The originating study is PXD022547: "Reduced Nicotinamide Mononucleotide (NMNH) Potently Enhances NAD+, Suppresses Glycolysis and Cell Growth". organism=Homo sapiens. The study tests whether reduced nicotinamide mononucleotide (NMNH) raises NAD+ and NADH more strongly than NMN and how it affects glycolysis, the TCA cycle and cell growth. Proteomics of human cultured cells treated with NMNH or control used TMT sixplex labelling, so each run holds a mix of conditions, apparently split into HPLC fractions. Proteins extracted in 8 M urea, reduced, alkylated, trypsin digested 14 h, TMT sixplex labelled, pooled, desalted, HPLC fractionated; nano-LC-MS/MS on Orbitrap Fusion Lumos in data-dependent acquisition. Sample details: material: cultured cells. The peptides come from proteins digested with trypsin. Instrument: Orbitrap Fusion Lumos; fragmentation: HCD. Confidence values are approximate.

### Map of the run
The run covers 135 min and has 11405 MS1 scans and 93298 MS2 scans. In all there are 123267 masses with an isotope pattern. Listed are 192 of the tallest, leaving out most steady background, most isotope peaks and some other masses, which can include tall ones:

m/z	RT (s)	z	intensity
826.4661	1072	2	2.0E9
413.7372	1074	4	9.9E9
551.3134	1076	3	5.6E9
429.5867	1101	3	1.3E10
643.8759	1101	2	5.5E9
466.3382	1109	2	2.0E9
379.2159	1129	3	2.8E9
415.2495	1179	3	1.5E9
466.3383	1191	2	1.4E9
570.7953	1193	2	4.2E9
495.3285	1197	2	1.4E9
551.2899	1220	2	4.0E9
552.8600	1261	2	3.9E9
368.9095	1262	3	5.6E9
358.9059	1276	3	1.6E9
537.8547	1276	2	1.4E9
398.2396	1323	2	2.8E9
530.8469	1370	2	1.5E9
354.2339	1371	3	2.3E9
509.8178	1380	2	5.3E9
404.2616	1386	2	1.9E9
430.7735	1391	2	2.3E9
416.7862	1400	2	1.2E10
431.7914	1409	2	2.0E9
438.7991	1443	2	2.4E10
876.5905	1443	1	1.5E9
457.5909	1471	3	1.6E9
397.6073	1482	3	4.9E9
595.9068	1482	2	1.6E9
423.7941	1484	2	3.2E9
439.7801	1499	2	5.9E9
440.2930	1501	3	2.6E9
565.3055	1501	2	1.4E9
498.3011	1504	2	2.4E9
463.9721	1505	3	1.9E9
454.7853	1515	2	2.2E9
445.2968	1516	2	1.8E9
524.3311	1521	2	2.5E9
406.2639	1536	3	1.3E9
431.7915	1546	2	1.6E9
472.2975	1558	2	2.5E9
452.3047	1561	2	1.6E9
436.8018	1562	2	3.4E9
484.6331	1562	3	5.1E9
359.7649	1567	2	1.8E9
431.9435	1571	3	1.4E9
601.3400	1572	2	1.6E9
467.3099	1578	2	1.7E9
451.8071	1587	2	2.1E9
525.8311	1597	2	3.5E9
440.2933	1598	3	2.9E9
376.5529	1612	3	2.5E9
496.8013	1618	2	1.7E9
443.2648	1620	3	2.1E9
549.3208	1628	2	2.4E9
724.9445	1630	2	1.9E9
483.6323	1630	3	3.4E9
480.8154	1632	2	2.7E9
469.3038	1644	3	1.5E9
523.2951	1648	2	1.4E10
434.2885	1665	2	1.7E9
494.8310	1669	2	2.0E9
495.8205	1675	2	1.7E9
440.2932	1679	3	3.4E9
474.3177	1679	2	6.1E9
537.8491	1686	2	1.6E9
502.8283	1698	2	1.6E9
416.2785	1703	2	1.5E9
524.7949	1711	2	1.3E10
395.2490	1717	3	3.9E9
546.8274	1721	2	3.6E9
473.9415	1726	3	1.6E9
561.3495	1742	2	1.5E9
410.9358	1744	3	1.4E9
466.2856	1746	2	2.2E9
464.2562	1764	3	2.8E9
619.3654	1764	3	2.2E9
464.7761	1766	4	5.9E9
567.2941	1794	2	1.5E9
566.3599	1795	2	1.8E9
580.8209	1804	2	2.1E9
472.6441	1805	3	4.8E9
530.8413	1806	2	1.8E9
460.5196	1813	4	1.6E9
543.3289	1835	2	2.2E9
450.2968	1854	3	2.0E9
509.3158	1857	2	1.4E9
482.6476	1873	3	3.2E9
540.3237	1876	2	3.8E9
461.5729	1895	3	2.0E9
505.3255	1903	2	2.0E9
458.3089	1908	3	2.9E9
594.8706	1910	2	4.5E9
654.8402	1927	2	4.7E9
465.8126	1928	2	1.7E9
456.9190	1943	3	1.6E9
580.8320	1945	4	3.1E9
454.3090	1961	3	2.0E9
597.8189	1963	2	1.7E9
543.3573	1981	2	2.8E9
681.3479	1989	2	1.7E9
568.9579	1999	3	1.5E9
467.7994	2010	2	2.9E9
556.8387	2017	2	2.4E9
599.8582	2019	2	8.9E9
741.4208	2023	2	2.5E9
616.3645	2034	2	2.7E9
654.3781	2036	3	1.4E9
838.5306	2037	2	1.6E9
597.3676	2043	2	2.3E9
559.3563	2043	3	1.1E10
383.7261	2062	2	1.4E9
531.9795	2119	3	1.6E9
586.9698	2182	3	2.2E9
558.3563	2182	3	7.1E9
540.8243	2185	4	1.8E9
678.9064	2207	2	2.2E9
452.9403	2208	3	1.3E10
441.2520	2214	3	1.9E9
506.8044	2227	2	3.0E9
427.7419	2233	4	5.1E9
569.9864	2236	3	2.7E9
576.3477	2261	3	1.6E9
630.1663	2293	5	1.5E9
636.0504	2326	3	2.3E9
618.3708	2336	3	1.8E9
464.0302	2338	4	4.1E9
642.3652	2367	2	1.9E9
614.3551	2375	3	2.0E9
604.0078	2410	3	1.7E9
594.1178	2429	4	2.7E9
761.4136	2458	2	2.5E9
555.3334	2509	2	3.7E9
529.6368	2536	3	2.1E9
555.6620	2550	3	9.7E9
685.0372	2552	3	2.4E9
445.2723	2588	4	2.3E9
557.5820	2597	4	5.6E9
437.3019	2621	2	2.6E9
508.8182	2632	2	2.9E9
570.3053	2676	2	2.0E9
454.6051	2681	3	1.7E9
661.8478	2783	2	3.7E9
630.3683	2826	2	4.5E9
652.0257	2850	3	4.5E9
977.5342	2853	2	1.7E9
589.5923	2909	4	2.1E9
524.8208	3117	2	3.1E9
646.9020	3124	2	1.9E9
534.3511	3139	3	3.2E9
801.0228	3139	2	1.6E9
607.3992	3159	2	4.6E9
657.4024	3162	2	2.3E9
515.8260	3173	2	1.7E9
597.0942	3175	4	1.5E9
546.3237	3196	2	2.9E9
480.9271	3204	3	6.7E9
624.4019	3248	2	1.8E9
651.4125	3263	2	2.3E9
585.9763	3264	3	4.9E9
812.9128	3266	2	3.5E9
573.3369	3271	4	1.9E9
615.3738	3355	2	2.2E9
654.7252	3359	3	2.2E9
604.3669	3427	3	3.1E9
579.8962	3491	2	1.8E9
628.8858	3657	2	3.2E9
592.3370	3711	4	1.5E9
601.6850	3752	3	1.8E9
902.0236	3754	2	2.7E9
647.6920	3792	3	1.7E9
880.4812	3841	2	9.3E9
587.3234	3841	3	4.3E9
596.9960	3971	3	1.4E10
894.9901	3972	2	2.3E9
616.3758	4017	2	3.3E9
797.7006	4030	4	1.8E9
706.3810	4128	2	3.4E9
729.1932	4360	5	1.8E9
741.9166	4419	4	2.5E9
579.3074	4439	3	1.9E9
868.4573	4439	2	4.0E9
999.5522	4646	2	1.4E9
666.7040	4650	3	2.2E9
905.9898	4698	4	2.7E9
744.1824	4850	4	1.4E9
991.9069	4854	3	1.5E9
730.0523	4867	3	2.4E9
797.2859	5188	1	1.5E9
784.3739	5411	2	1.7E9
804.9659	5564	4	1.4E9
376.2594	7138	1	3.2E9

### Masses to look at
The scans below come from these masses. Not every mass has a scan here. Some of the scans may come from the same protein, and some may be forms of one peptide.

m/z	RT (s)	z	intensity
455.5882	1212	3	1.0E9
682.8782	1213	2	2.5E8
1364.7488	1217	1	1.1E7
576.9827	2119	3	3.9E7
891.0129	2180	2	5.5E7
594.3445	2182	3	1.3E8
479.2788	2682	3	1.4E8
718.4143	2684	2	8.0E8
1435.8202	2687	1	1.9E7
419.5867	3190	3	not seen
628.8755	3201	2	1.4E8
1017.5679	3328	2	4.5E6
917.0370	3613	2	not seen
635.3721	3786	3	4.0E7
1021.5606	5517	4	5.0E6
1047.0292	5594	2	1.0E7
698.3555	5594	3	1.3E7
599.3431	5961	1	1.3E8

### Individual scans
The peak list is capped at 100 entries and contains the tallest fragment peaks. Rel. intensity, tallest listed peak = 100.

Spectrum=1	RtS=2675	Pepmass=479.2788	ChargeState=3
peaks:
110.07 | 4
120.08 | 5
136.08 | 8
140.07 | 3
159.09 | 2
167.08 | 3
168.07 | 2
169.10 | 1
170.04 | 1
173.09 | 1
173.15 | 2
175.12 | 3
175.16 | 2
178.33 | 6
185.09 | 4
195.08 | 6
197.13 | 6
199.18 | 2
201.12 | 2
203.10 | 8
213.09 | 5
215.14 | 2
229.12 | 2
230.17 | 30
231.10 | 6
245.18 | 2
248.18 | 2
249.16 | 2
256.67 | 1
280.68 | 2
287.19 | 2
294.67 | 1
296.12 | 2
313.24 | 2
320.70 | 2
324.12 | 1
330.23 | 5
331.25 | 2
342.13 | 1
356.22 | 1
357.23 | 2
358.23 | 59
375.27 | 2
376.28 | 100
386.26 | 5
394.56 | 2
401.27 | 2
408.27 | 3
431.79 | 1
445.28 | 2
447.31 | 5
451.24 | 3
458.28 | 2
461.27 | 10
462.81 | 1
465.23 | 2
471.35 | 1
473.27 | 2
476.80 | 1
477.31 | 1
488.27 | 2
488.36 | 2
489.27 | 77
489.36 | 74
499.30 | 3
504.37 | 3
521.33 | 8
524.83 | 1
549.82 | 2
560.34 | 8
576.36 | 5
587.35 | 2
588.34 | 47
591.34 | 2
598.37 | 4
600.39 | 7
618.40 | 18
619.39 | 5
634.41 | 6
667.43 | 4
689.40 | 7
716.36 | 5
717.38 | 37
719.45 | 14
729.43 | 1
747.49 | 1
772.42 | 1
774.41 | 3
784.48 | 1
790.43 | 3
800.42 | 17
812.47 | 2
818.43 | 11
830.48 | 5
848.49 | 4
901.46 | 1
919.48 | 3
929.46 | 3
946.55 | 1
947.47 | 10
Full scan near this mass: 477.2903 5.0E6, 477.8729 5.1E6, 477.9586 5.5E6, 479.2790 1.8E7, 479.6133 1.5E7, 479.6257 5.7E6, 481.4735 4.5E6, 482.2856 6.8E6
Top hit: [+229.1629]-QMVETELK[+229.1629] [99%]
Protein: 14-3-3 protein epsilon (YWHAE, P62258)
Fragment assignments:
mz,ion
376.28,y1
489.27,b2
489.36,y2
358.23,b1
588.34,b3
717.38,b4
230.17,intact tag
618.40,y3
800.42,b5-18
719.45,y4
818.43,b5
947.47,b6
461.27,a2
560.34,a3
203.10,int. ET-28
600.39,y3-18
231.10,int. ET
830.48,y5-18
213.09,int. ET-18
330.23,a1
848.49,y5
919.48,a6
929.46,b6-18
790.43,a5
473.27,precursor-18(3+)
229.12,int. VE
245.18,y2(2+)
201.12,int. VE-28
471.35,y2-18

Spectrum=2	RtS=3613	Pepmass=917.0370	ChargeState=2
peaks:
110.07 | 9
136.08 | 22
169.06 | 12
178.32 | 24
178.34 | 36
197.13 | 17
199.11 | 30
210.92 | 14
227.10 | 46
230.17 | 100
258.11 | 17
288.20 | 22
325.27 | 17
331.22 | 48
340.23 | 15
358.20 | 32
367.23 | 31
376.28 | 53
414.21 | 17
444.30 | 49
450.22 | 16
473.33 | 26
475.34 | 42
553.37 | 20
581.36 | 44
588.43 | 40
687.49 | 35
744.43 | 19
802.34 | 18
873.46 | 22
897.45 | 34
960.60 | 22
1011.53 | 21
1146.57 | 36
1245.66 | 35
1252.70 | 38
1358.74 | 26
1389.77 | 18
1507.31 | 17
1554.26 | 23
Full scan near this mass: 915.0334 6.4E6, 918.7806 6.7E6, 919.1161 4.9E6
Top hit: [+229.1629]-TLHYEC[+57.0215]IVLVK[+229.1629] [99%]
Protein: ADP-sugar pyrophosphatase (NUDT5, Q9UKK9)
Fragment assignments:
mz,ion
230.17,intact tag
376.28,y1
444.30,b2
331.22,b1
581.36,b3
475.34,y2
588.43,y3
1252.70,y8
1146.57,b7
1245.66,b8
687.49,y4
1358.74,b9
960.60,y6
136.08,Y immonium
873.46,b5
553.37,a3
744.43,b4
1389.77,y9
110.07,H immonium

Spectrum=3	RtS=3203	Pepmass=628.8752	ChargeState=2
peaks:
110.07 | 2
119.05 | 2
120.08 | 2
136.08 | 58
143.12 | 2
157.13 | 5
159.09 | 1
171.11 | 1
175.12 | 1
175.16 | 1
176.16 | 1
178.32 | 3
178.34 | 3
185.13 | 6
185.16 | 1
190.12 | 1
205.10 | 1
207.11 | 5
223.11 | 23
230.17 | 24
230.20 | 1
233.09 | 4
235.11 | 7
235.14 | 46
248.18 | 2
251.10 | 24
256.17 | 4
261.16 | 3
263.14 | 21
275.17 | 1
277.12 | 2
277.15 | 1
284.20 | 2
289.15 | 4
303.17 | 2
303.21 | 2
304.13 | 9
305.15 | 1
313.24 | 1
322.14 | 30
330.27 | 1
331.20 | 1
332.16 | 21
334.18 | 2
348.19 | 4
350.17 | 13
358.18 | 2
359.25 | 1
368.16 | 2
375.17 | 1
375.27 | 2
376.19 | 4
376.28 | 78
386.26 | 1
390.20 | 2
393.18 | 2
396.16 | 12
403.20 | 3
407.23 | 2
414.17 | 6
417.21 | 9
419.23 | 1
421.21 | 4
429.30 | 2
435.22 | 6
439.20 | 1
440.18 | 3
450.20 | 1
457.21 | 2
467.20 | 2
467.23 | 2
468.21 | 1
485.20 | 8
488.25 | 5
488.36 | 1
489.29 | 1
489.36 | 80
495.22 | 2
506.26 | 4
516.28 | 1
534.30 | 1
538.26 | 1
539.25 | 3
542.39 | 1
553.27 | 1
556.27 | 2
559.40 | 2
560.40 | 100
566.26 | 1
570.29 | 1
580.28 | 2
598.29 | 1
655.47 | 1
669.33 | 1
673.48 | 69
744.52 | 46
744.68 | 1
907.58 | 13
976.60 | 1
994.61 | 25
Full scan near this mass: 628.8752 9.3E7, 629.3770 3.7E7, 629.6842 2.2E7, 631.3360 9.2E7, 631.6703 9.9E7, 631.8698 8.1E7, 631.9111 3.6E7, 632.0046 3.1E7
Top hit: VYSYALALK[+229.1629] [99%]
Protein: ADP-sugar pyrophosphatase (NUDT5, Q9UKK9)
Fragment assignments:
mz,ion
560.40,y3
489.36,y2
376.28,y1
673.48,y4
136.08,Y immonium
744.52,y5
235.14,a2
322.14,int. SYA
994.61,y7
251.10,int. YS
230.17,intact tag
223.11,int. YS-28
263.14,b2
332.16,b3-18
907.58,y6
350.17,b3
396.16,int. YSY-18
304.13,int. SYA-18
485.20,int. YSYA
235.11,int. YA
414.17,int. YSY
435.22,int. SYAL
185.13,int. AL
207.11,int. YA-28
157.13,int. AL-28
348.19,int. YAL
256.17,int. ALA
233.09,int. YS-18
495.22,b4-18
419.23,int. YALA
542.39,y3-18
566.26,b5-18
489.29,y7-17(2+)
976.60,y7-18
359.25,y1-17
655.47,y4-18

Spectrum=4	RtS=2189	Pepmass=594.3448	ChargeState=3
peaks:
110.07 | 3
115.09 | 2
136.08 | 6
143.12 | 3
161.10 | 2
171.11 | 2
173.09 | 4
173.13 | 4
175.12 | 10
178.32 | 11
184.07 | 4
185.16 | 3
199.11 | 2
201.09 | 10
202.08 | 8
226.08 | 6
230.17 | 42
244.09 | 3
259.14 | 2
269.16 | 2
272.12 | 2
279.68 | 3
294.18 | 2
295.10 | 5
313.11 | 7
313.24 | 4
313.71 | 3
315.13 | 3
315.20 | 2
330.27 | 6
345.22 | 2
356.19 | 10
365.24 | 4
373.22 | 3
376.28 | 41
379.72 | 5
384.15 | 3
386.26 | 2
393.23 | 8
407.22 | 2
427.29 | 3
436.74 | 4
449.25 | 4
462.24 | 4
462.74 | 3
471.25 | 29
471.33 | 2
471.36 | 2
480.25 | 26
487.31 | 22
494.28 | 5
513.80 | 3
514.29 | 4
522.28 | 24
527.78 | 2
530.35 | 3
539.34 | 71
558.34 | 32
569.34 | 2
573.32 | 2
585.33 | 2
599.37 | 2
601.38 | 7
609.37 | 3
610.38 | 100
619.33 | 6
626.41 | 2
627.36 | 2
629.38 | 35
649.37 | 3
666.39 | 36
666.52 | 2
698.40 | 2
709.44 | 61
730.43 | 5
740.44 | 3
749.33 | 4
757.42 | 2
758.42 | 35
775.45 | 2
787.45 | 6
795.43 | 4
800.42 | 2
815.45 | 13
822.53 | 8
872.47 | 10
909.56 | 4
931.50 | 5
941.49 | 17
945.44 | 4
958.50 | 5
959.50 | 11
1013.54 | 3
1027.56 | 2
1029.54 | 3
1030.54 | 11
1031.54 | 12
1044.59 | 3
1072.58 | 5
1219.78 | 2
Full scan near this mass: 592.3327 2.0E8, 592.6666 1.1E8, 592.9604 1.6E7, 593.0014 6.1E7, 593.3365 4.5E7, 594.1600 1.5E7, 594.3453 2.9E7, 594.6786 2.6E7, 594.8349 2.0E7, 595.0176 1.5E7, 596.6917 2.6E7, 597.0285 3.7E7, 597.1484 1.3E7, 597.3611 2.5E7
Top hit: K[+229.1629]EAAENSLVAYK[+229.1629] [98%]
Protein: 14-3-3 protein epsilon (YWHAE, P62258)
Fragment assignments:
mz,ion
610.38,y3
539.34,y2
709.44,y4
230.17,intact tag
376.28,y1
629.38,b4
758.42,b5
558.34,b3
471.25,b7-18(2+)
480.25,b7(2+)
487.31,b2
941.49,b7-18
959.50,b7
201.09,int. EA
872.47,b6
202.08,int. NS
822.53,y5
601.38,a4
226.08,int. EN-18
136.08,Y immonium
330.27,a1
730.43,a5
931.50,a7
1072.58,b8
379.72,b5(2+)
173.09,int. EA-28
436.74,b6(2+)
184.07,int. NS-18
909.56,y6
244.09,int. EN
530.35,a3
315.13,int. AEN
1044.59,a8
143.12,int. VA-28
279.68,b3(2+)
171.11,int. VA
272.12,int. EAA
315.20,b4(2+)

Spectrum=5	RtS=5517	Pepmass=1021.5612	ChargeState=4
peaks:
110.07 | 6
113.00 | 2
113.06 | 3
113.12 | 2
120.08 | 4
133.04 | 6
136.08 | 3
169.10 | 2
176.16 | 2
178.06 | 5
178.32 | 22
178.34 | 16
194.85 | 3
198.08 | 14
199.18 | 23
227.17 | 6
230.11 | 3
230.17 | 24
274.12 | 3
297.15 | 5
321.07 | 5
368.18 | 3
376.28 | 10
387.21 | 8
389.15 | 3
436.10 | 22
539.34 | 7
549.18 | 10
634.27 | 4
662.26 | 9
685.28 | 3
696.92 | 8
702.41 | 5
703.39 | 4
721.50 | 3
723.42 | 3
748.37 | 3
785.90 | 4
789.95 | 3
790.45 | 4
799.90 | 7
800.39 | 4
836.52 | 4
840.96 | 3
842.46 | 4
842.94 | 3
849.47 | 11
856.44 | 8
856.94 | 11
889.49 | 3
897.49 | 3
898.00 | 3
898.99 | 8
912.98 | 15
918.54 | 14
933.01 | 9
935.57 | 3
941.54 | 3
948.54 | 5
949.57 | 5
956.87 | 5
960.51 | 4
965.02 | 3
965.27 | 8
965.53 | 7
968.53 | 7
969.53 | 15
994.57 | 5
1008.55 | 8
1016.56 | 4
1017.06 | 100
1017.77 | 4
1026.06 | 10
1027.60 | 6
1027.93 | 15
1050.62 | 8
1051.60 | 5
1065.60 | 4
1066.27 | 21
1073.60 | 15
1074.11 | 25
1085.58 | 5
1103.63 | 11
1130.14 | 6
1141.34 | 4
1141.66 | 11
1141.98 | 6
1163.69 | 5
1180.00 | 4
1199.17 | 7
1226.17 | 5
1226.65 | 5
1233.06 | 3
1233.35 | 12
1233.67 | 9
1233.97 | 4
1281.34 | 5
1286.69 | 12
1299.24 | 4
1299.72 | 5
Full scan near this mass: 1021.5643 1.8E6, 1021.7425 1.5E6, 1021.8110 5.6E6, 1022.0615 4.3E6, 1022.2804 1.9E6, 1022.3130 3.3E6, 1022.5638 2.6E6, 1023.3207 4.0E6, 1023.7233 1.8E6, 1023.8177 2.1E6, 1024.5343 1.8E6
Top hit: LIC[+57.0215]C[+57.0215]DILDVLDK[+229.1629]HLIPAANTGESK[+229.1629]VFYYK[+229.1629] [99%]
Protein: 14-3-3 protein epsilon (YWHAE, P62258)
Fragment assignments:
mz,ion
1017.06,y14(2+)
1074.11,y15(2+) 13C
230.17,intact tag
199.18,a2
436.10,int. C[+57.0215]C[+57.0215]D
969.53,b14(2+)
1073.60,y15(2+)
1027.93,y21(3+) 13C
912.98,b13(2+)
918.54,y18(3+)
849.47,y4
1103.63,y23(3+)
549.18,int. IC[+57.0215]C[+57.0215]D
376.28,y1
1026.06,b15(2+)
662.26,b5
933.01,y12(2+)
387.21,b3
965.27,y27(4+) 13C
696.92,y7(2+)
1008.55,y14-17(2+)
968.53,y13(2+)
539.34,y2
133.04,C(cam) immonium
227.17,b2
1027.60,y21(3+)
1130.14,y16(2+)
110.07,H immonium
321.07,int. C[+57.0215]C[+57.0215]
948.54,y5
956.87,y19(3+)
994.57,y20(3+)
702.41,y3
1141.34,y24(3+)
1065.60,b16-18(2+)
120.08,F immonium
960.51,b14-18(2+)
634.27,a5
790.45,y9(2+) 13C
965.02,y27(4+)
897.49,y11(2+)
274.12,int. IC[+57.0215]
389.15,int. C[+57.0215]DI
789.95,y9(2+)
136.08,Y immonium
169.10,int. PA

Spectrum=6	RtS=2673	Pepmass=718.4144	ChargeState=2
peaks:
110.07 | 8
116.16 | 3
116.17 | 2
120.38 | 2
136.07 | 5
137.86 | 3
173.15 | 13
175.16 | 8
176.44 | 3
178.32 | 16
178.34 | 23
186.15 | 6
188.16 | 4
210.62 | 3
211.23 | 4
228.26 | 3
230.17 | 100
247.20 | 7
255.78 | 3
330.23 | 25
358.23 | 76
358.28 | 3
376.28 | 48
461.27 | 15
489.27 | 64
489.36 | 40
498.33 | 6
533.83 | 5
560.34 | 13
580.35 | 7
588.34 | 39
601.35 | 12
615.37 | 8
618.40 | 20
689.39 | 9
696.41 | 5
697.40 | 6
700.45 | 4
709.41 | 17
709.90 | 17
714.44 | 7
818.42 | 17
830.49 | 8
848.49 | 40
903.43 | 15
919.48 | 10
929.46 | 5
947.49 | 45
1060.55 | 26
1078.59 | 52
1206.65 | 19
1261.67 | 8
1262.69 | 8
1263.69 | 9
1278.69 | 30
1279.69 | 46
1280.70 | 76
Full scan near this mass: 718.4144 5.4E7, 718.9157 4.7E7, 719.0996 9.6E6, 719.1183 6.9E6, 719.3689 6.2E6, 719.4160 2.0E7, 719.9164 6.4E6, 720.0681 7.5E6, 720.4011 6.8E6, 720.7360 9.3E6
Same neutral mass as scan 1, in a different charge state and at about the same time. The peaks in common include that scan's b1, b2, b3, b5, y1, y2, y3 and y5.
Top hit: [+229.1629]-QMVETELK[+229.1629] [99%]
Protein: 14-3-3 protein epsilon (YWHAE, P62258)
Fragment assignments:
mz,ion
230.17,intact tag
358.23,b1
489.27,b2
1078.59,y7
376.28,y1
848.49,y5
489.36,y2
588.34,b3
1060.55,b7
330.23,a1
618.40,y3
709.90,precursor-17(2+)
709.41,precursor-18(2+)
818.42,b5
461.27,a2
560.34,a3
830.49,y5-18
929.46,b6-18

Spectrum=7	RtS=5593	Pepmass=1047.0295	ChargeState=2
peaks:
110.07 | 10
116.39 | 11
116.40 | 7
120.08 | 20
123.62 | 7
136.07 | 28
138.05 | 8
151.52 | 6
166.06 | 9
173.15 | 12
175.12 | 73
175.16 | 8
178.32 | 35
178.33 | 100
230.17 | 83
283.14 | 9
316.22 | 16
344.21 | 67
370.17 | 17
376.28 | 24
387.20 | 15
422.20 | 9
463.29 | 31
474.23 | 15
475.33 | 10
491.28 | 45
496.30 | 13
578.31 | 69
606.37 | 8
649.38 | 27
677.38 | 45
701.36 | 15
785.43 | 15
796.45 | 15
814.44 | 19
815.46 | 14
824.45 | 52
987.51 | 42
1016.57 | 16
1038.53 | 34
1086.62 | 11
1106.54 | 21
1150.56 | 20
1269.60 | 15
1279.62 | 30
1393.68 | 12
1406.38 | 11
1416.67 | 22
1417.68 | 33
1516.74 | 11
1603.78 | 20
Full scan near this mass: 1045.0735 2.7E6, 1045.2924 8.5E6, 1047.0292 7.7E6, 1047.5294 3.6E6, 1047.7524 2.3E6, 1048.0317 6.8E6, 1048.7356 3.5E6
Top hit: [+229.1629]-NFSVFYYEILNSPDR [99%]
Protein: 14-3-3 protein epsilon (YWHAE, P62258)
Fragment assignments:
mz,ion
230.17,intact tag
175.12,y1
578.31,b3
344.21,b1
824.45,b5
491.28,b2
677.38,b4
987.51,b6
1038.53,precursor-17(2+)
1417.68,y11 13C
463.29,a2
1279.62,b8
136.07,Y immonium
649.38,a4
1416.67,y11
1106.54,y9
120.08,F immonium
1150.56,b7
814.44,y7
370.17,y3-17
316.22,a1
796.45,a5
474.23,y4
1269.60,y10
701.36,y6
387.20,y3

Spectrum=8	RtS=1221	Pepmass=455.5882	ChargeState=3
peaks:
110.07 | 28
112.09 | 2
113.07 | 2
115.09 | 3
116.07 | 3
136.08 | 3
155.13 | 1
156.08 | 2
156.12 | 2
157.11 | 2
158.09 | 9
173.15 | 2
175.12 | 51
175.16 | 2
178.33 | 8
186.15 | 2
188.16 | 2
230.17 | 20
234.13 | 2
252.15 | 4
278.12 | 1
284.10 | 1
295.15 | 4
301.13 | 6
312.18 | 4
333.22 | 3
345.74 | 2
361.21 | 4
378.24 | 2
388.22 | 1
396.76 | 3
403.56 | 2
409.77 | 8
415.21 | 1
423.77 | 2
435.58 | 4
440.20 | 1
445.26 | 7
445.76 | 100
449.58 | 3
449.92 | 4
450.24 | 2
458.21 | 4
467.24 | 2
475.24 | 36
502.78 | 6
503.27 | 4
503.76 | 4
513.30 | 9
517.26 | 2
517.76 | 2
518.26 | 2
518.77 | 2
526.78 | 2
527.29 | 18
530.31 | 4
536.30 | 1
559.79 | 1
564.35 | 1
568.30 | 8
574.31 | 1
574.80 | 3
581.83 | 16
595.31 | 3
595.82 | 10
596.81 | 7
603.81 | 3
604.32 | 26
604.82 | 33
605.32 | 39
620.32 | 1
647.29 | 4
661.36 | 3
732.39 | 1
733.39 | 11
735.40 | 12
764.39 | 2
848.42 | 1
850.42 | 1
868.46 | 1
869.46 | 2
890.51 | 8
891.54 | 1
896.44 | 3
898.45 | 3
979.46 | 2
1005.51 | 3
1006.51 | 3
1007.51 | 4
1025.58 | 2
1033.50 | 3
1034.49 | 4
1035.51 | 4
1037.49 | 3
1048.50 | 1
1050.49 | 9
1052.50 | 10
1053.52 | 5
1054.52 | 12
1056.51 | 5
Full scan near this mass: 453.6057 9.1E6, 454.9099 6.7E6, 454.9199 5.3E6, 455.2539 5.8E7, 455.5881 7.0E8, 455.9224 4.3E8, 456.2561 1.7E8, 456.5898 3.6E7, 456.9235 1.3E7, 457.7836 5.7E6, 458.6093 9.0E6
Top hit: [+229.1629]-MK[+229.1629]GDYHR [99%]
Protein: 14-3-3 protein epsilon (YWHAE, P62258)
Fragment assignments:
mz,ion
445.76,b4(2+)
175.12,y1
475.24,y3
110.07,H immonium
230.17,intact tag
527.29,b5(2+)
595.82,b6(2+)
158.09,y1-17
890.51,b4
502.78,y6(2+)
301.13,int. YH
458.21,y3-17
312.18,y2
295.15,y2-17
449.92,precursor-17(3+)
361.21,b1
530.31,int. K[+229.1629]GD
647.29,y5
136.08,Y immonium
333.22,a1
449.58,precursor-18(3+)
112.09,R-17 immonium
157.11,y1-18

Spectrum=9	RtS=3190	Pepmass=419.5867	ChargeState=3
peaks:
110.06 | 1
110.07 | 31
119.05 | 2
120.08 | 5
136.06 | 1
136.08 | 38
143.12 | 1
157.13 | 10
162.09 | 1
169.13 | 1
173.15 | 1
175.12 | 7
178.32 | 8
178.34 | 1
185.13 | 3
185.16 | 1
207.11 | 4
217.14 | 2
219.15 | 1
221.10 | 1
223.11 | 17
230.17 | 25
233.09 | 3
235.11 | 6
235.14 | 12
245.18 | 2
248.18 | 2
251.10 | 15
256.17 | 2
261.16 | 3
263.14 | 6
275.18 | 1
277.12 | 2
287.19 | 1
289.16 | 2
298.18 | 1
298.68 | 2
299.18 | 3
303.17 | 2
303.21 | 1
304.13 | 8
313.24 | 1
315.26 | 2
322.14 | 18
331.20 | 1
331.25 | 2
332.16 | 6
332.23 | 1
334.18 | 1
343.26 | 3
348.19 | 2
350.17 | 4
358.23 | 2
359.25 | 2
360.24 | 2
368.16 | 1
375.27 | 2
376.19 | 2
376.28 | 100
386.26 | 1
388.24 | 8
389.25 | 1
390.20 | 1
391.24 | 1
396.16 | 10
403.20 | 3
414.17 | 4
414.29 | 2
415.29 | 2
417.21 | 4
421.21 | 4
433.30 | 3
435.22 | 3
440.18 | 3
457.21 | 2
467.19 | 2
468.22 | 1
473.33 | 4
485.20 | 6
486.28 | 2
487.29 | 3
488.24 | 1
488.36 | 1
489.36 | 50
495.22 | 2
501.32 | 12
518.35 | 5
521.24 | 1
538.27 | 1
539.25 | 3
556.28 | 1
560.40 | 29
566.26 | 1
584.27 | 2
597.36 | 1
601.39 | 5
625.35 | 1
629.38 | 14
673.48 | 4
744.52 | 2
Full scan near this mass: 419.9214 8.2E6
The same neutral mass as scan 3, at another charge and at about the same time. Shared peaks include scan 3's b2, b3, y1, y2, y3, y4 and y5.
Top hit: VYSYALALK[+229.1629] [99%]
Protein: ADP-sugar pyrophosphatase (NUDT5, Q9UKK9)
Fragment assignments:
mz,ion
376.28,y1
489.36,y2
136.08,Y immonium
560.40,y3
230.17,intact tag
322.14,int. SYA
223.11,int. YS-28
251.10,int. YS
235.14,a2
157.13,int. AL-28
396.16,int. YSY-18
304.13,int. SYA-18
235.11,int. YA
485.20,int. YSYA
263.14,b2
332.16,b3-18
207.11,int. YA-28
414.17,int. YSY
350.17,b3
673.48,y4
185.13,int. AL
435.22,int. SYAL
233.09,int. YS-18
744.52,y5
359.25,y1-17
256.17,int. ALA
245.18,y2(2+)
348.19,int. YAL
495.22,b4-18
584.27,b5
566.26,b5-18
556.28,a5

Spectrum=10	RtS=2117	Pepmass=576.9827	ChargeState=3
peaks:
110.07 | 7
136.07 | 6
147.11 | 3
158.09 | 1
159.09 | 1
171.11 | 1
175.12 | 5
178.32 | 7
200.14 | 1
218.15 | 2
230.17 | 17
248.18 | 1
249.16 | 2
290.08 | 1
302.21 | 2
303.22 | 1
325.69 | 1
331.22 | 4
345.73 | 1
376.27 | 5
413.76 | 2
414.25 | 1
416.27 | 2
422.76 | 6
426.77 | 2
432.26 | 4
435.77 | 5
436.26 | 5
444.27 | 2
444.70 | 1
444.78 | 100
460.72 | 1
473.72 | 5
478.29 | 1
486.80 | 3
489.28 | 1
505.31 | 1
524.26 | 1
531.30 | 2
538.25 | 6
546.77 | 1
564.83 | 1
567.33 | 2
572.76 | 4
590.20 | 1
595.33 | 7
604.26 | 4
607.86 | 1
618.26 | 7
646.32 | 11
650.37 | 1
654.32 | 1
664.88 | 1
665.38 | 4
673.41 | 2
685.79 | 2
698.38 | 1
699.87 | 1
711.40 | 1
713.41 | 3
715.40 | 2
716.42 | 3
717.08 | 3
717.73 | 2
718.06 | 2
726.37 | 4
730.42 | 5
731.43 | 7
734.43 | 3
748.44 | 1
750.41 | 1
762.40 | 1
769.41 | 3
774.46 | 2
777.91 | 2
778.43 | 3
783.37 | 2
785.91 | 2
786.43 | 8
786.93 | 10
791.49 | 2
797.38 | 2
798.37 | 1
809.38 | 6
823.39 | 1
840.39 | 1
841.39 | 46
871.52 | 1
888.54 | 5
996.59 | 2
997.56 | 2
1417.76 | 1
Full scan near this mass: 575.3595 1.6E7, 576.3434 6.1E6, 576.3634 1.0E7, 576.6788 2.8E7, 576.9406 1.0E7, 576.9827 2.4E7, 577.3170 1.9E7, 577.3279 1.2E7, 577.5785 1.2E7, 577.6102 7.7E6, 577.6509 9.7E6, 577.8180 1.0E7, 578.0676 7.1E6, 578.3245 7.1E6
Top hit: [+229.1629]-TTYMDPTGK[+229.1629]TR [99%]
Protein: ADP-sugar pyrophosphatase (NUDT5, Q9UKK9)
Fragment assignments:
mz,ion
444.78,y6(2+)
841.39,b5
230.17,intact tag
595.33,b3
136.07,Y immonium
175.12,y1
435.77,y6-18(2+)
436.26,y6-17(2+)
888.54,y6
432.26,b2
331.22,b1
726.37,b4
769.41,b10-17(2+)
673.41,y4-17
567.33,a3
774.46,y5-17
777.91,b10(2+)
791.49,y5
823.39,b5-18
414.25,b2-18
699.87,y10(2+)
303.22,a1
871.52,y6-17
345.73,y4(2+)
158.09,y1-17

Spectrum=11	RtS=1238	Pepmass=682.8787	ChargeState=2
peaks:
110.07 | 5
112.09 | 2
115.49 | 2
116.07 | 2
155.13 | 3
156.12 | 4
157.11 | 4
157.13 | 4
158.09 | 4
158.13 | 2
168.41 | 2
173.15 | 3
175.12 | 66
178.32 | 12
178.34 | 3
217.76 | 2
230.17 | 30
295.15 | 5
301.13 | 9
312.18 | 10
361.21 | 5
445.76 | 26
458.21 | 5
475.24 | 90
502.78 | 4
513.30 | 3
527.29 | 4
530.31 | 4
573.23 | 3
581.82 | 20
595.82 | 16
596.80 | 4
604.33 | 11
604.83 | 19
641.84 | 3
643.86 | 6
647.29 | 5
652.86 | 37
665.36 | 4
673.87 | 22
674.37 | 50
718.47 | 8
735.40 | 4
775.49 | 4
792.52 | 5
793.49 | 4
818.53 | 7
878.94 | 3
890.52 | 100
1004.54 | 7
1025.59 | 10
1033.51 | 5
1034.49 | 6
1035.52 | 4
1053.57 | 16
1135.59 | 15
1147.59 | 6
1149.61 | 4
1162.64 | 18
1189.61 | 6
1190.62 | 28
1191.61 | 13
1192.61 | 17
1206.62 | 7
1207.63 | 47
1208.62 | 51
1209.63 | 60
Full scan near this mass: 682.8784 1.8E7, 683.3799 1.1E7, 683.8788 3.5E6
The same neutral mass as scan 8, at another charge and at about the same time. The peaks in common include scan 8's b4(2+), b5(2+), b6(2+), y1, y2, y3, y5 and y6(2+).
Top hit: [+229.1629]-MK[+229.1629]GDYHR [99%]
Protein: 14-3-3 protein epsilon (YWHAE, P62258)
Fragment assignments:
mz,ion
890.52,b4
475.24,y3
175.12,y1
674.37,precursor-17(2+)
230.17,intact tag
1190.62,b6
445.76,b4(2+)
673.87,precursor-18(2+)
1162.64,a6
595.82,b6(2+)
1053.57,b5
1025.59,a5
312.18,y2
301.13,int. YH
718.47,b2
1004.54,y6
295.15,y2-17
458.21,y3-17
647.29,y5
361.21,b1
110.07,H immonium
527.29,b5(2+)
157.11,y1-18
158.09,y1-17
530.31,int. K[+229.1629]GD
502.78,y6(2+)
775.49,b3
573.23,y4-17
112.09,R-17 immonium

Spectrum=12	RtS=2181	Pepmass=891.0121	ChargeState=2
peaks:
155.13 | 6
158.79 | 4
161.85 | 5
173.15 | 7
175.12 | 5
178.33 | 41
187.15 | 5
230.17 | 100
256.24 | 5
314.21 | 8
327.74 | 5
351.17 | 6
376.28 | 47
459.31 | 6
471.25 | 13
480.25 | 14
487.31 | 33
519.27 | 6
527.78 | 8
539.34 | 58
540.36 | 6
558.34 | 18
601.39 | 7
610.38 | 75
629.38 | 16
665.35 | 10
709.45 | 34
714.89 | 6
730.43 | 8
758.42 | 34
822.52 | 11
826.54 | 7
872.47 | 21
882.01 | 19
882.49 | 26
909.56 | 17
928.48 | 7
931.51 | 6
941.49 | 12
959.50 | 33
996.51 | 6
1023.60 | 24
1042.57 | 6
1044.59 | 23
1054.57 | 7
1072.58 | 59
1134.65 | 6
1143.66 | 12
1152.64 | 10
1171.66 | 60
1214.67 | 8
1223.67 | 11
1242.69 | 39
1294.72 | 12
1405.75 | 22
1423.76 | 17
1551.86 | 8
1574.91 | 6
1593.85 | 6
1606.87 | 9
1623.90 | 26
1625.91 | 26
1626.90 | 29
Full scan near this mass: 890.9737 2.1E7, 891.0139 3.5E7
The same neutral mass as scan 4, in a different charge state and at about the same time. Shared peaks include scan 4's b7(2+), b8, y1, y2, y3, y4, y5 and y6.
Top hit: K[+229.1629]EAAENSLVAYK[+229.1629] [85%]; else [+229.1629]-KEAAENSLVAYK[+229.1629] [15%]
The site of the modification is ambiguous.
Protein: 14-3-3 protein epsilon (YWHAE, P62258)
Fragment assignments (top candidate):
mz,ion
230.17,intact tag
610.38,y3
1171.66,b9
1072.58,b8
539.34,y2
376.28,y1
1242.69,b10
709.45,y4
758.42,b5
487.31,b2
959.50,b7
1023.60,y7
1044.59,a8
1405.75,b11
872.47,b6
882.01,precursor-18(2+)
558.34,b3
909.56,y6
1423.76,y11
629.38,b4
480.25,b7(2+)
471.25,b7-18(2+)
941.49,b7-18
1143.66,a9
1294.72,y10
1223.67,y9
822.52,y5
1152.64,y8
527.78,b8-18(2+)
730.43,a5
601.39,a4
1054.57,b8-18
931.51,a7
459.31,a2

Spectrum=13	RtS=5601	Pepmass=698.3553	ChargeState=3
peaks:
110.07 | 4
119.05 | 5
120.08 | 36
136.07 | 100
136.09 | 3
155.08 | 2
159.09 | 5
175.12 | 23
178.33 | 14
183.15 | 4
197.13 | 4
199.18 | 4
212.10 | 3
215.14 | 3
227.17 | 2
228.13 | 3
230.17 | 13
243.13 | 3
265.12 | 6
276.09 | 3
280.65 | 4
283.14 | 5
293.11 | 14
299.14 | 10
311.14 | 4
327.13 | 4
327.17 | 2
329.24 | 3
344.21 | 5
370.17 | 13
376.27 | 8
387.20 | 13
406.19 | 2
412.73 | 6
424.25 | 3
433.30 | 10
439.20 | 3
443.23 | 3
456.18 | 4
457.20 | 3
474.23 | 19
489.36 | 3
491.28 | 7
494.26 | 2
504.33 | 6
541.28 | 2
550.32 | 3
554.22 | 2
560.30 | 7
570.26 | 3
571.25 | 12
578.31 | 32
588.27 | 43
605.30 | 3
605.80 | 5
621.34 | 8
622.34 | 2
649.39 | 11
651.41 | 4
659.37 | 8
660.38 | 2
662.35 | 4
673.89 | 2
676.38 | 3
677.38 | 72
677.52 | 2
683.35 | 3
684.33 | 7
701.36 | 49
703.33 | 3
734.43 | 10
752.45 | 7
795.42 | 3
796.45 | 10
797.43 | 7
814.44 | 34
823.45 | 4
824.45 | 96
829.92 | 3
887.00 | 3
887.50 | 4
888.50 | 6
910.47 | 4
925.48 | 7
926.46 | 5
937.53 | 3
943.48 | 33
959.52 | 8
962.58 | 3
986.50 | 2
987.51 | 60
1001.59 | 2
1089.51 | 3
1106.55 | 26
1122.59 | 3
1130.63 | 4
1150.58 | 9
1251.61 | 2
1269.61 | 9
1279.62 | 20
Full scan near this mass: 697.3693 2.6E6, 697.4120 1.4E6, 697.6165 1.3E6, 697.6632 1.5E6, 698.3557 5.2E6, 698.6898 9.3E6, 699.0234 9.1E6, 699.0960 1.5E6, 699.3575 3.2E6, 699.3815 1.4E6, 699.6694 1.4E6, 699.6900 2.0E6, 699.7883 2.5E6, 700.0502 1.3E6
Same neutral mass as scan 7, at another charge and at about the same time. Recurring here: that scan's b8, y1, y3, y4, y6, y7, y9 and y10.
Top hit: [+229.1629]-NFSVFYYEILNSPDR [99%]
Protein: 14-3-3 protein epsilon (YWHAE, P62258)
Fragment assignments:
mz,ion
136.07,Y immonium
824.45,b5
677.38,b4
987.51,b6
701.36,y6
588.27,y5
120.08,F immonium
814.44,y7
943.48,y8
578.31,b3
1106.55,y9
175.12,y1
1279.62,b8
474.23,y4
293.11,int. YE
370.17,y3-17
387.20,y3
230.17,intact tag
571.25,y5-17
649.39,a4
299.14,int. YY-28
796.45,a5
1150.58,b7
1269.61,y10
659.37,b4-18
959.52,a6
560.30,b3-18
491.28,b2
684.33,y6-17
925.48,y8-18
265.12,int. YE-28
283.14,int. FY-28
344.21,b1
926.46,y8-17
456.18,int. YYE
327.13,int. YY
199.18,int. IL-28
311.14,int. FY
683.35,y6-18
228.13,int. LN
215.14,int. EI-28
550.32,a3
457.20,y4-17
243.13,int. EI
1122.59,a7
570.26,y5-18
1089.51,y9-17
227.17,int. IL
406.19,int. YEI

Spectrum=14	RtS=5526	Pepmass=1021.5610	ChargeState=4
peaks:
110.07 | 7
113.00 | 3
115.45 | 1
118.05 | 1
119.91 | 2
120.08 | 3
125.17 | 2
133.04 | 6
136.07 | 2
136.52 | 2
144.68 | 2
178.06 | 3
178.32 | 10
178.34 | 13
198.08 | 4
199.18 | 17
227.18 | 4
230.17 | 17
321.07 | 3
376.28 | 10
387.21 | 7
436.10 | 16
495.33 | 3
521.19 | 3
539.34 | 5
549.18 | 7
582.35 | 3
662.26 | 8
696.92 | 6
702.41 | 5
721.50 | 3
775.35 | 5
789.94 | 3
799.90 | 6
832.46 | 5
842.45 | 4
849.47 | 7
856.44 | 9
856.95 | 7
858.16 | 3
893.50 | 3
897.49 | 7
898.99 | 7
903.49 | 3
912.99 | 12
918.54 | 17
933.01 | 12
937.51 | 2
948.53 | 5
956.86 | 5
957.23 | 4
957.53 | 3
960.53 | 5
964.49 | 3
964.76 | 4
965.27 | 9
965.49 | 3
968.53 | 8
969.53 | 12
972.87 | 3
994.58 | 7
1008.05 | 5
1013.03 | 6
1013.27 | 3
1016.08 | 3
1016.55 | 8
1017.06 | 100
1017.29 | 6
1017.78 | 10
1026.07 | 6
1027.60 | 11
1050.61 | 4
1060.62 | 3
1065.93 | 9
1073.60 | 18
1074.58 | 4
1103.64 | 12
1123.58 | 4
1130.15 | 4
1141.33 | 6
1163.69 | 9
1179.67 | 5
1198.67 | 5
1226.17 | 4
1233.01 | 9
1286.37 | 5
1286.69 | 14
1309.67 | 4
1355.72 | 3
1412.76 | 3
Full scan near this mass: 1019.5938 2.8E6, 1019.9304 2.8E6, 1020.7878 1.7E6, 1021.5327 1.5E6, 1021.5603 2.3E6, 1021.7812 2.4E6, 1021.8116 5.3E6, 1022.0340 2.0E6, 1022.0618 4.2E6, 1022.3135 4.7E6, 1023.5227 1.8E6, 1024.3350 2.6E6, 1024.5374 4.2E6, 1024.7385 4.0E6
The same precursor as scan 5 and at about the same time. The peaks in common include scan 5's y15(2+), y16(2+), y18(3+), y19(3+), y20(3+), y21(3+), y23(3+) and y24(3+).
Top hit: LIC[+57.0215]C[+57.0215]DILDVLDK[+229.1629]HLIPAANTGESK[+229.1629]VFYYK[+229.1629] [99%]
Protein: 14-3-3 protein epsilon (YWHAE, P62258)
Fragment assignments:
mz,ion
1017.06,y14(2+)
1073.60,y15(2+)
230.17,intact tag
199.18,a2
918.54,y18(3+)
436.10,int. C[+57.0215]C[+57.0215]D
1286.69,y27(3+) 13C
912.99,b13(2+)
933.01,y12(2+)
969.53,b14(2+)
1103.64,y23(3+)
1027.60,y21(3+)
376.28,y1
1233.01,y26(3+)
1065.93,y22(3+)
968.53,y13(2+)
662.26,b5
549.18,int. IC[+57.0215]C[+57.0215]D
994.58,y20(3+)
849.47,y4
110.07,H immonium
897.49,y11(2+)
387.21,b3
133.04,C(cam) immonium
1026.07,b15(2+)
696.92,y7(2+)
1017.29,precursor-17(4+)
1141.33,y24(3+)
960.53,b14-18(2+)
702.41,y3
948.53,y5
775.35,b6
1008.05,y14-18(2+)
1179.67,y25(3+)
1198.67,y17(2+)
539.34,y2
1286.37,y27(3+)
956.86,y19(3+)
1130.15,y16(2+)
227.18,b2
1074.58,b16(2+)
789.94,y9(2+)
120.08,F immonium
321.07,int. C[+57.0215]C[+57.0215]
136.07,Y immonium

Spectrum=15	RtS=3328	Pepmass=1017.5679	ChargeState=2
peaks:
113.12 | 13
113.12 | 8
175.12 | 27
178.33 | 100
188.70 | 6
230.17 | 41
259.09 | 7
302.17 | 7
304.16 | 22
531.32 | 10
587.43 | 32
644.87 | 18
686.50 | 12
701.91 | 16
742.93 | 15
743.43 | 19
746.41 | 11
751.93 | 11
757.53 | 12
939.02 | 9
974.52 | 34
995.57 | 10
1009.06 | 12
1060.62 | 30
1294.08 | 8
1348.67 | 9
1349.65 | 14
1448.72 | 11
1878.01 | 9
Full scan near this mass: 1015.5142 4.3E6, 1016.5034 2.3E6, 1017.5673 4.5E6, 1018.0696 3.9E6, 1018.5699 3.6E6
Top hit: [+229.1629]-K[+229.1629]VAGMDVELTVEER [99%]
Protein: 14-3-3 protein epsilon (YWHAE, P62258)
Fragment assignments:
mz,ion
230.17,intact tag
974.52,y8
587.43,b1
1060.62,b6
175.12,y1
304.16,y2
743.43,b10-17(2+)
644.87,b8(2+)
742.93,b10-18(2+)
686.50,b2
1009.06,precursor-17(2+)
757.53,b3
746.41,y6
751.93,b10(2+)

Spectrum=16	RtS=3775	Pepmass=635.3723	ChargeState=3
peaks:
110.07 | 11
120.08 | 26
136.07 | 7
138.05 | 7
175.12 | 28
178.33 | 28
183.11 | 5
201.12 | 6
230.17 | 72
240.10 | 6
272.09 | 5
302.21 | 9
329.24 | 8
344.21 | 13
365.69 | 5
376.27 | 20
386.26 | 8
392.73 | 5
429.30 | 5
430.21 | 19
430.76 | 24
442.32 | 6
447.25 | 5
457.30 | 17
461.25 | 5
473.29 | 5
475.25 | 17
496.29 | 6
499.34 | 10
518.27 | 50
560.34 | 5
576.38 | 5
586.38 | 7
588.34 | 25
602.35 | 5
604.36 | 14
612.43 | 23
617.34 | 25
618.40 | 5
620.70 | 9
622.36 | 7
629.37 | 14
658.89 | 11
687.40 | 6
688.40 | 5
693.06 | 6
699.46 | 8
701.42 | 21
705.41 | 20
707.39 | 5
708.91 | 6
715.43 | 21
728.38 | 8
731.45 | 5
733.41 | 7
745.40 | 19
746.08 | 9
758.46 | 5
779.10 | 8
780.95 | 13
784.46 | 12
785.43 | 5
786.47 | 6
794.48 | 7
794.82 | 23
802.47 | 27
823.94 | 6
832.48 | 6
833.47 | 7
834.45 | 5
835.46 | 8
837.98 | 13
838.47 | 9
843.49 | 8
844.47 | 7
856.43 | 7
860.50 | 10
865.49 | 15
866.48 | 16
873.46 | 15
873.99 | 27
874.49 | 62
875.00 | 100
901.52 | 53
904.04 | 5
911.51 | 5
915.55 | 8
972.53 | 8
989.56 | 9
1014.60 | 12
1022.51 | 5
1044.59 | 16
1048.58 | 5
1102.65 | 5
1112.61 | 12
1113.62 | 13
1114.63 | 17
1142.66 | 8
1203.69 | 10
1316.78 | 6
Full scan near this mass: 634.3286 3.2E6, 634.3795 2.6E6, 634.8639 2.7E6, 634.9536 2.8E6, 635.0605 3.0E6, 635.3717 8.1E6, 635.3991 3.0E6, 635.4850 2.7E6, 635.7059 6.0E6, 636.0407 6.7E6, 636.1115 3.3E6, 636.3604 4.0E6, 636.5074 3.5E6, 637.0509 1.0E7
Top hit: [+229.1629]-NMLLTLEQEAK[+229.1629]R [99%]
Protein: Large ribosomal subunit protein uL29m (MRPL47, Q9HD33)
Fragment assignments:
mz,ion
230.17,intact tag
175.12,y1
802.47,b5
588.34,b3
430.76,y5(2+)
715.43,y10(2+)
701.42,b4
475.25,b2
1044.59,b7
865.49,b11(2+)
629.37,precursor-18(3+)
344.21,b1
780.95,y11(2+)
784.46,b5-18
658.89,y9(2+)
860.50,y5
1203.69,y8
302.21,y3(2+)
989.56,y6
843.49,y5-17
972.53,y6-17
915.55,b6
586.38,y3-17
1316.78,y9
602.35,y8(2+)
560.34,a3
1102.65,y7
785.43,b5-17
447.25,a2

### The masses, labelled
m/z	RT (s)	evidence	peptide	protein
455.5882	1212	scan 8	[+229.1629]-MK[+229.1629]GDYHR	YWHAE
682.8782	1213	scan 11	[+229.1629]-MK[+229.1629]GDYHR	YWHAE
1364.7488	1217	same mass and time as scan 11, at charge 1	[+229.1629]-MK[+229.1629]GDYHR	YWHAE
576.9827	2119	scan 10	[+229.1629]-TTYMDPTGK[+229.1629]TR	NUDT5
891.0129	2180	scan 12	K[+229.1629]EAAENSLVAYK[+229.1629] (site uncertain)	YWHAE
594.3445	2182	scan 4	K[+229.1629]EAAENSLVAYK[+229.1629]	YWHAE
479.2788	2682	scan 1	[+229.1629]-QMVETELK[+229.1629]	YWHAE
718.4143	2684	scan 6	[+229.1629]-QMVETELK[+229.1629]	YWHAE
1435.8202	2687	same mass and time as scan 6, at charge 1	[+229.1629]-QMVETELK[+229.1629]	YWHAE
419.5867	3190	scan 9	VYSYALALK[+229.1629]	NUDT5
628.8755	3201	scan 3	VYSYALALK[+229.1629]	NUDT5
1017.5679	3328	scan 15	[+229.1629]-K[+229.1629]VAGMDVELTVEER	YWHAE
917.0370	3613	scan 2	[+229.1629]-TLHYEC[+57.0215]IVLVK[+229.1629]	NUDT5
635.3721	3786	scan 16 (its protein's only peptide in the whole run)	[+229.1629]-NMLLTLEQEAK[+229.1629]R	MRPL47 (rests on one peptide)
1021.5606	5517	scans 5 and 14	LIC[+57.0215]C[+57.0215]DILDVLDK[+229.1629]HLIPAANTGESK[+229.1629]VFYYK[+229.1629]	YWHAE
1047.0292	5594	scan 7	[+229.1629]-NFSVFYYEILNSPDR	YWHAE
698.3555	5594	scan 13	[+229.1629]-NFSVFYYEILNSPDR	YWHAE
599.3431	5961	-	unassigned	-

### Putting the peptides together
- Scans 1, 4, 5, 6, 7, 8, 11, 12, 13, 14 and 15: 6 peptides of 14-3-3 protein epsilon (YWHAE, P62258). These scans cover residues 29-42, 87-130, 142-153 and 176-190 of its 255 residues.
- Scans 2, 3, 9 and 10: 3 peptides of ADP-sugar pyrophosphatase (NUDT5, Q9UKK9). These scans cover residues 34-44, 71-81 and 197-205 of its 219 residues.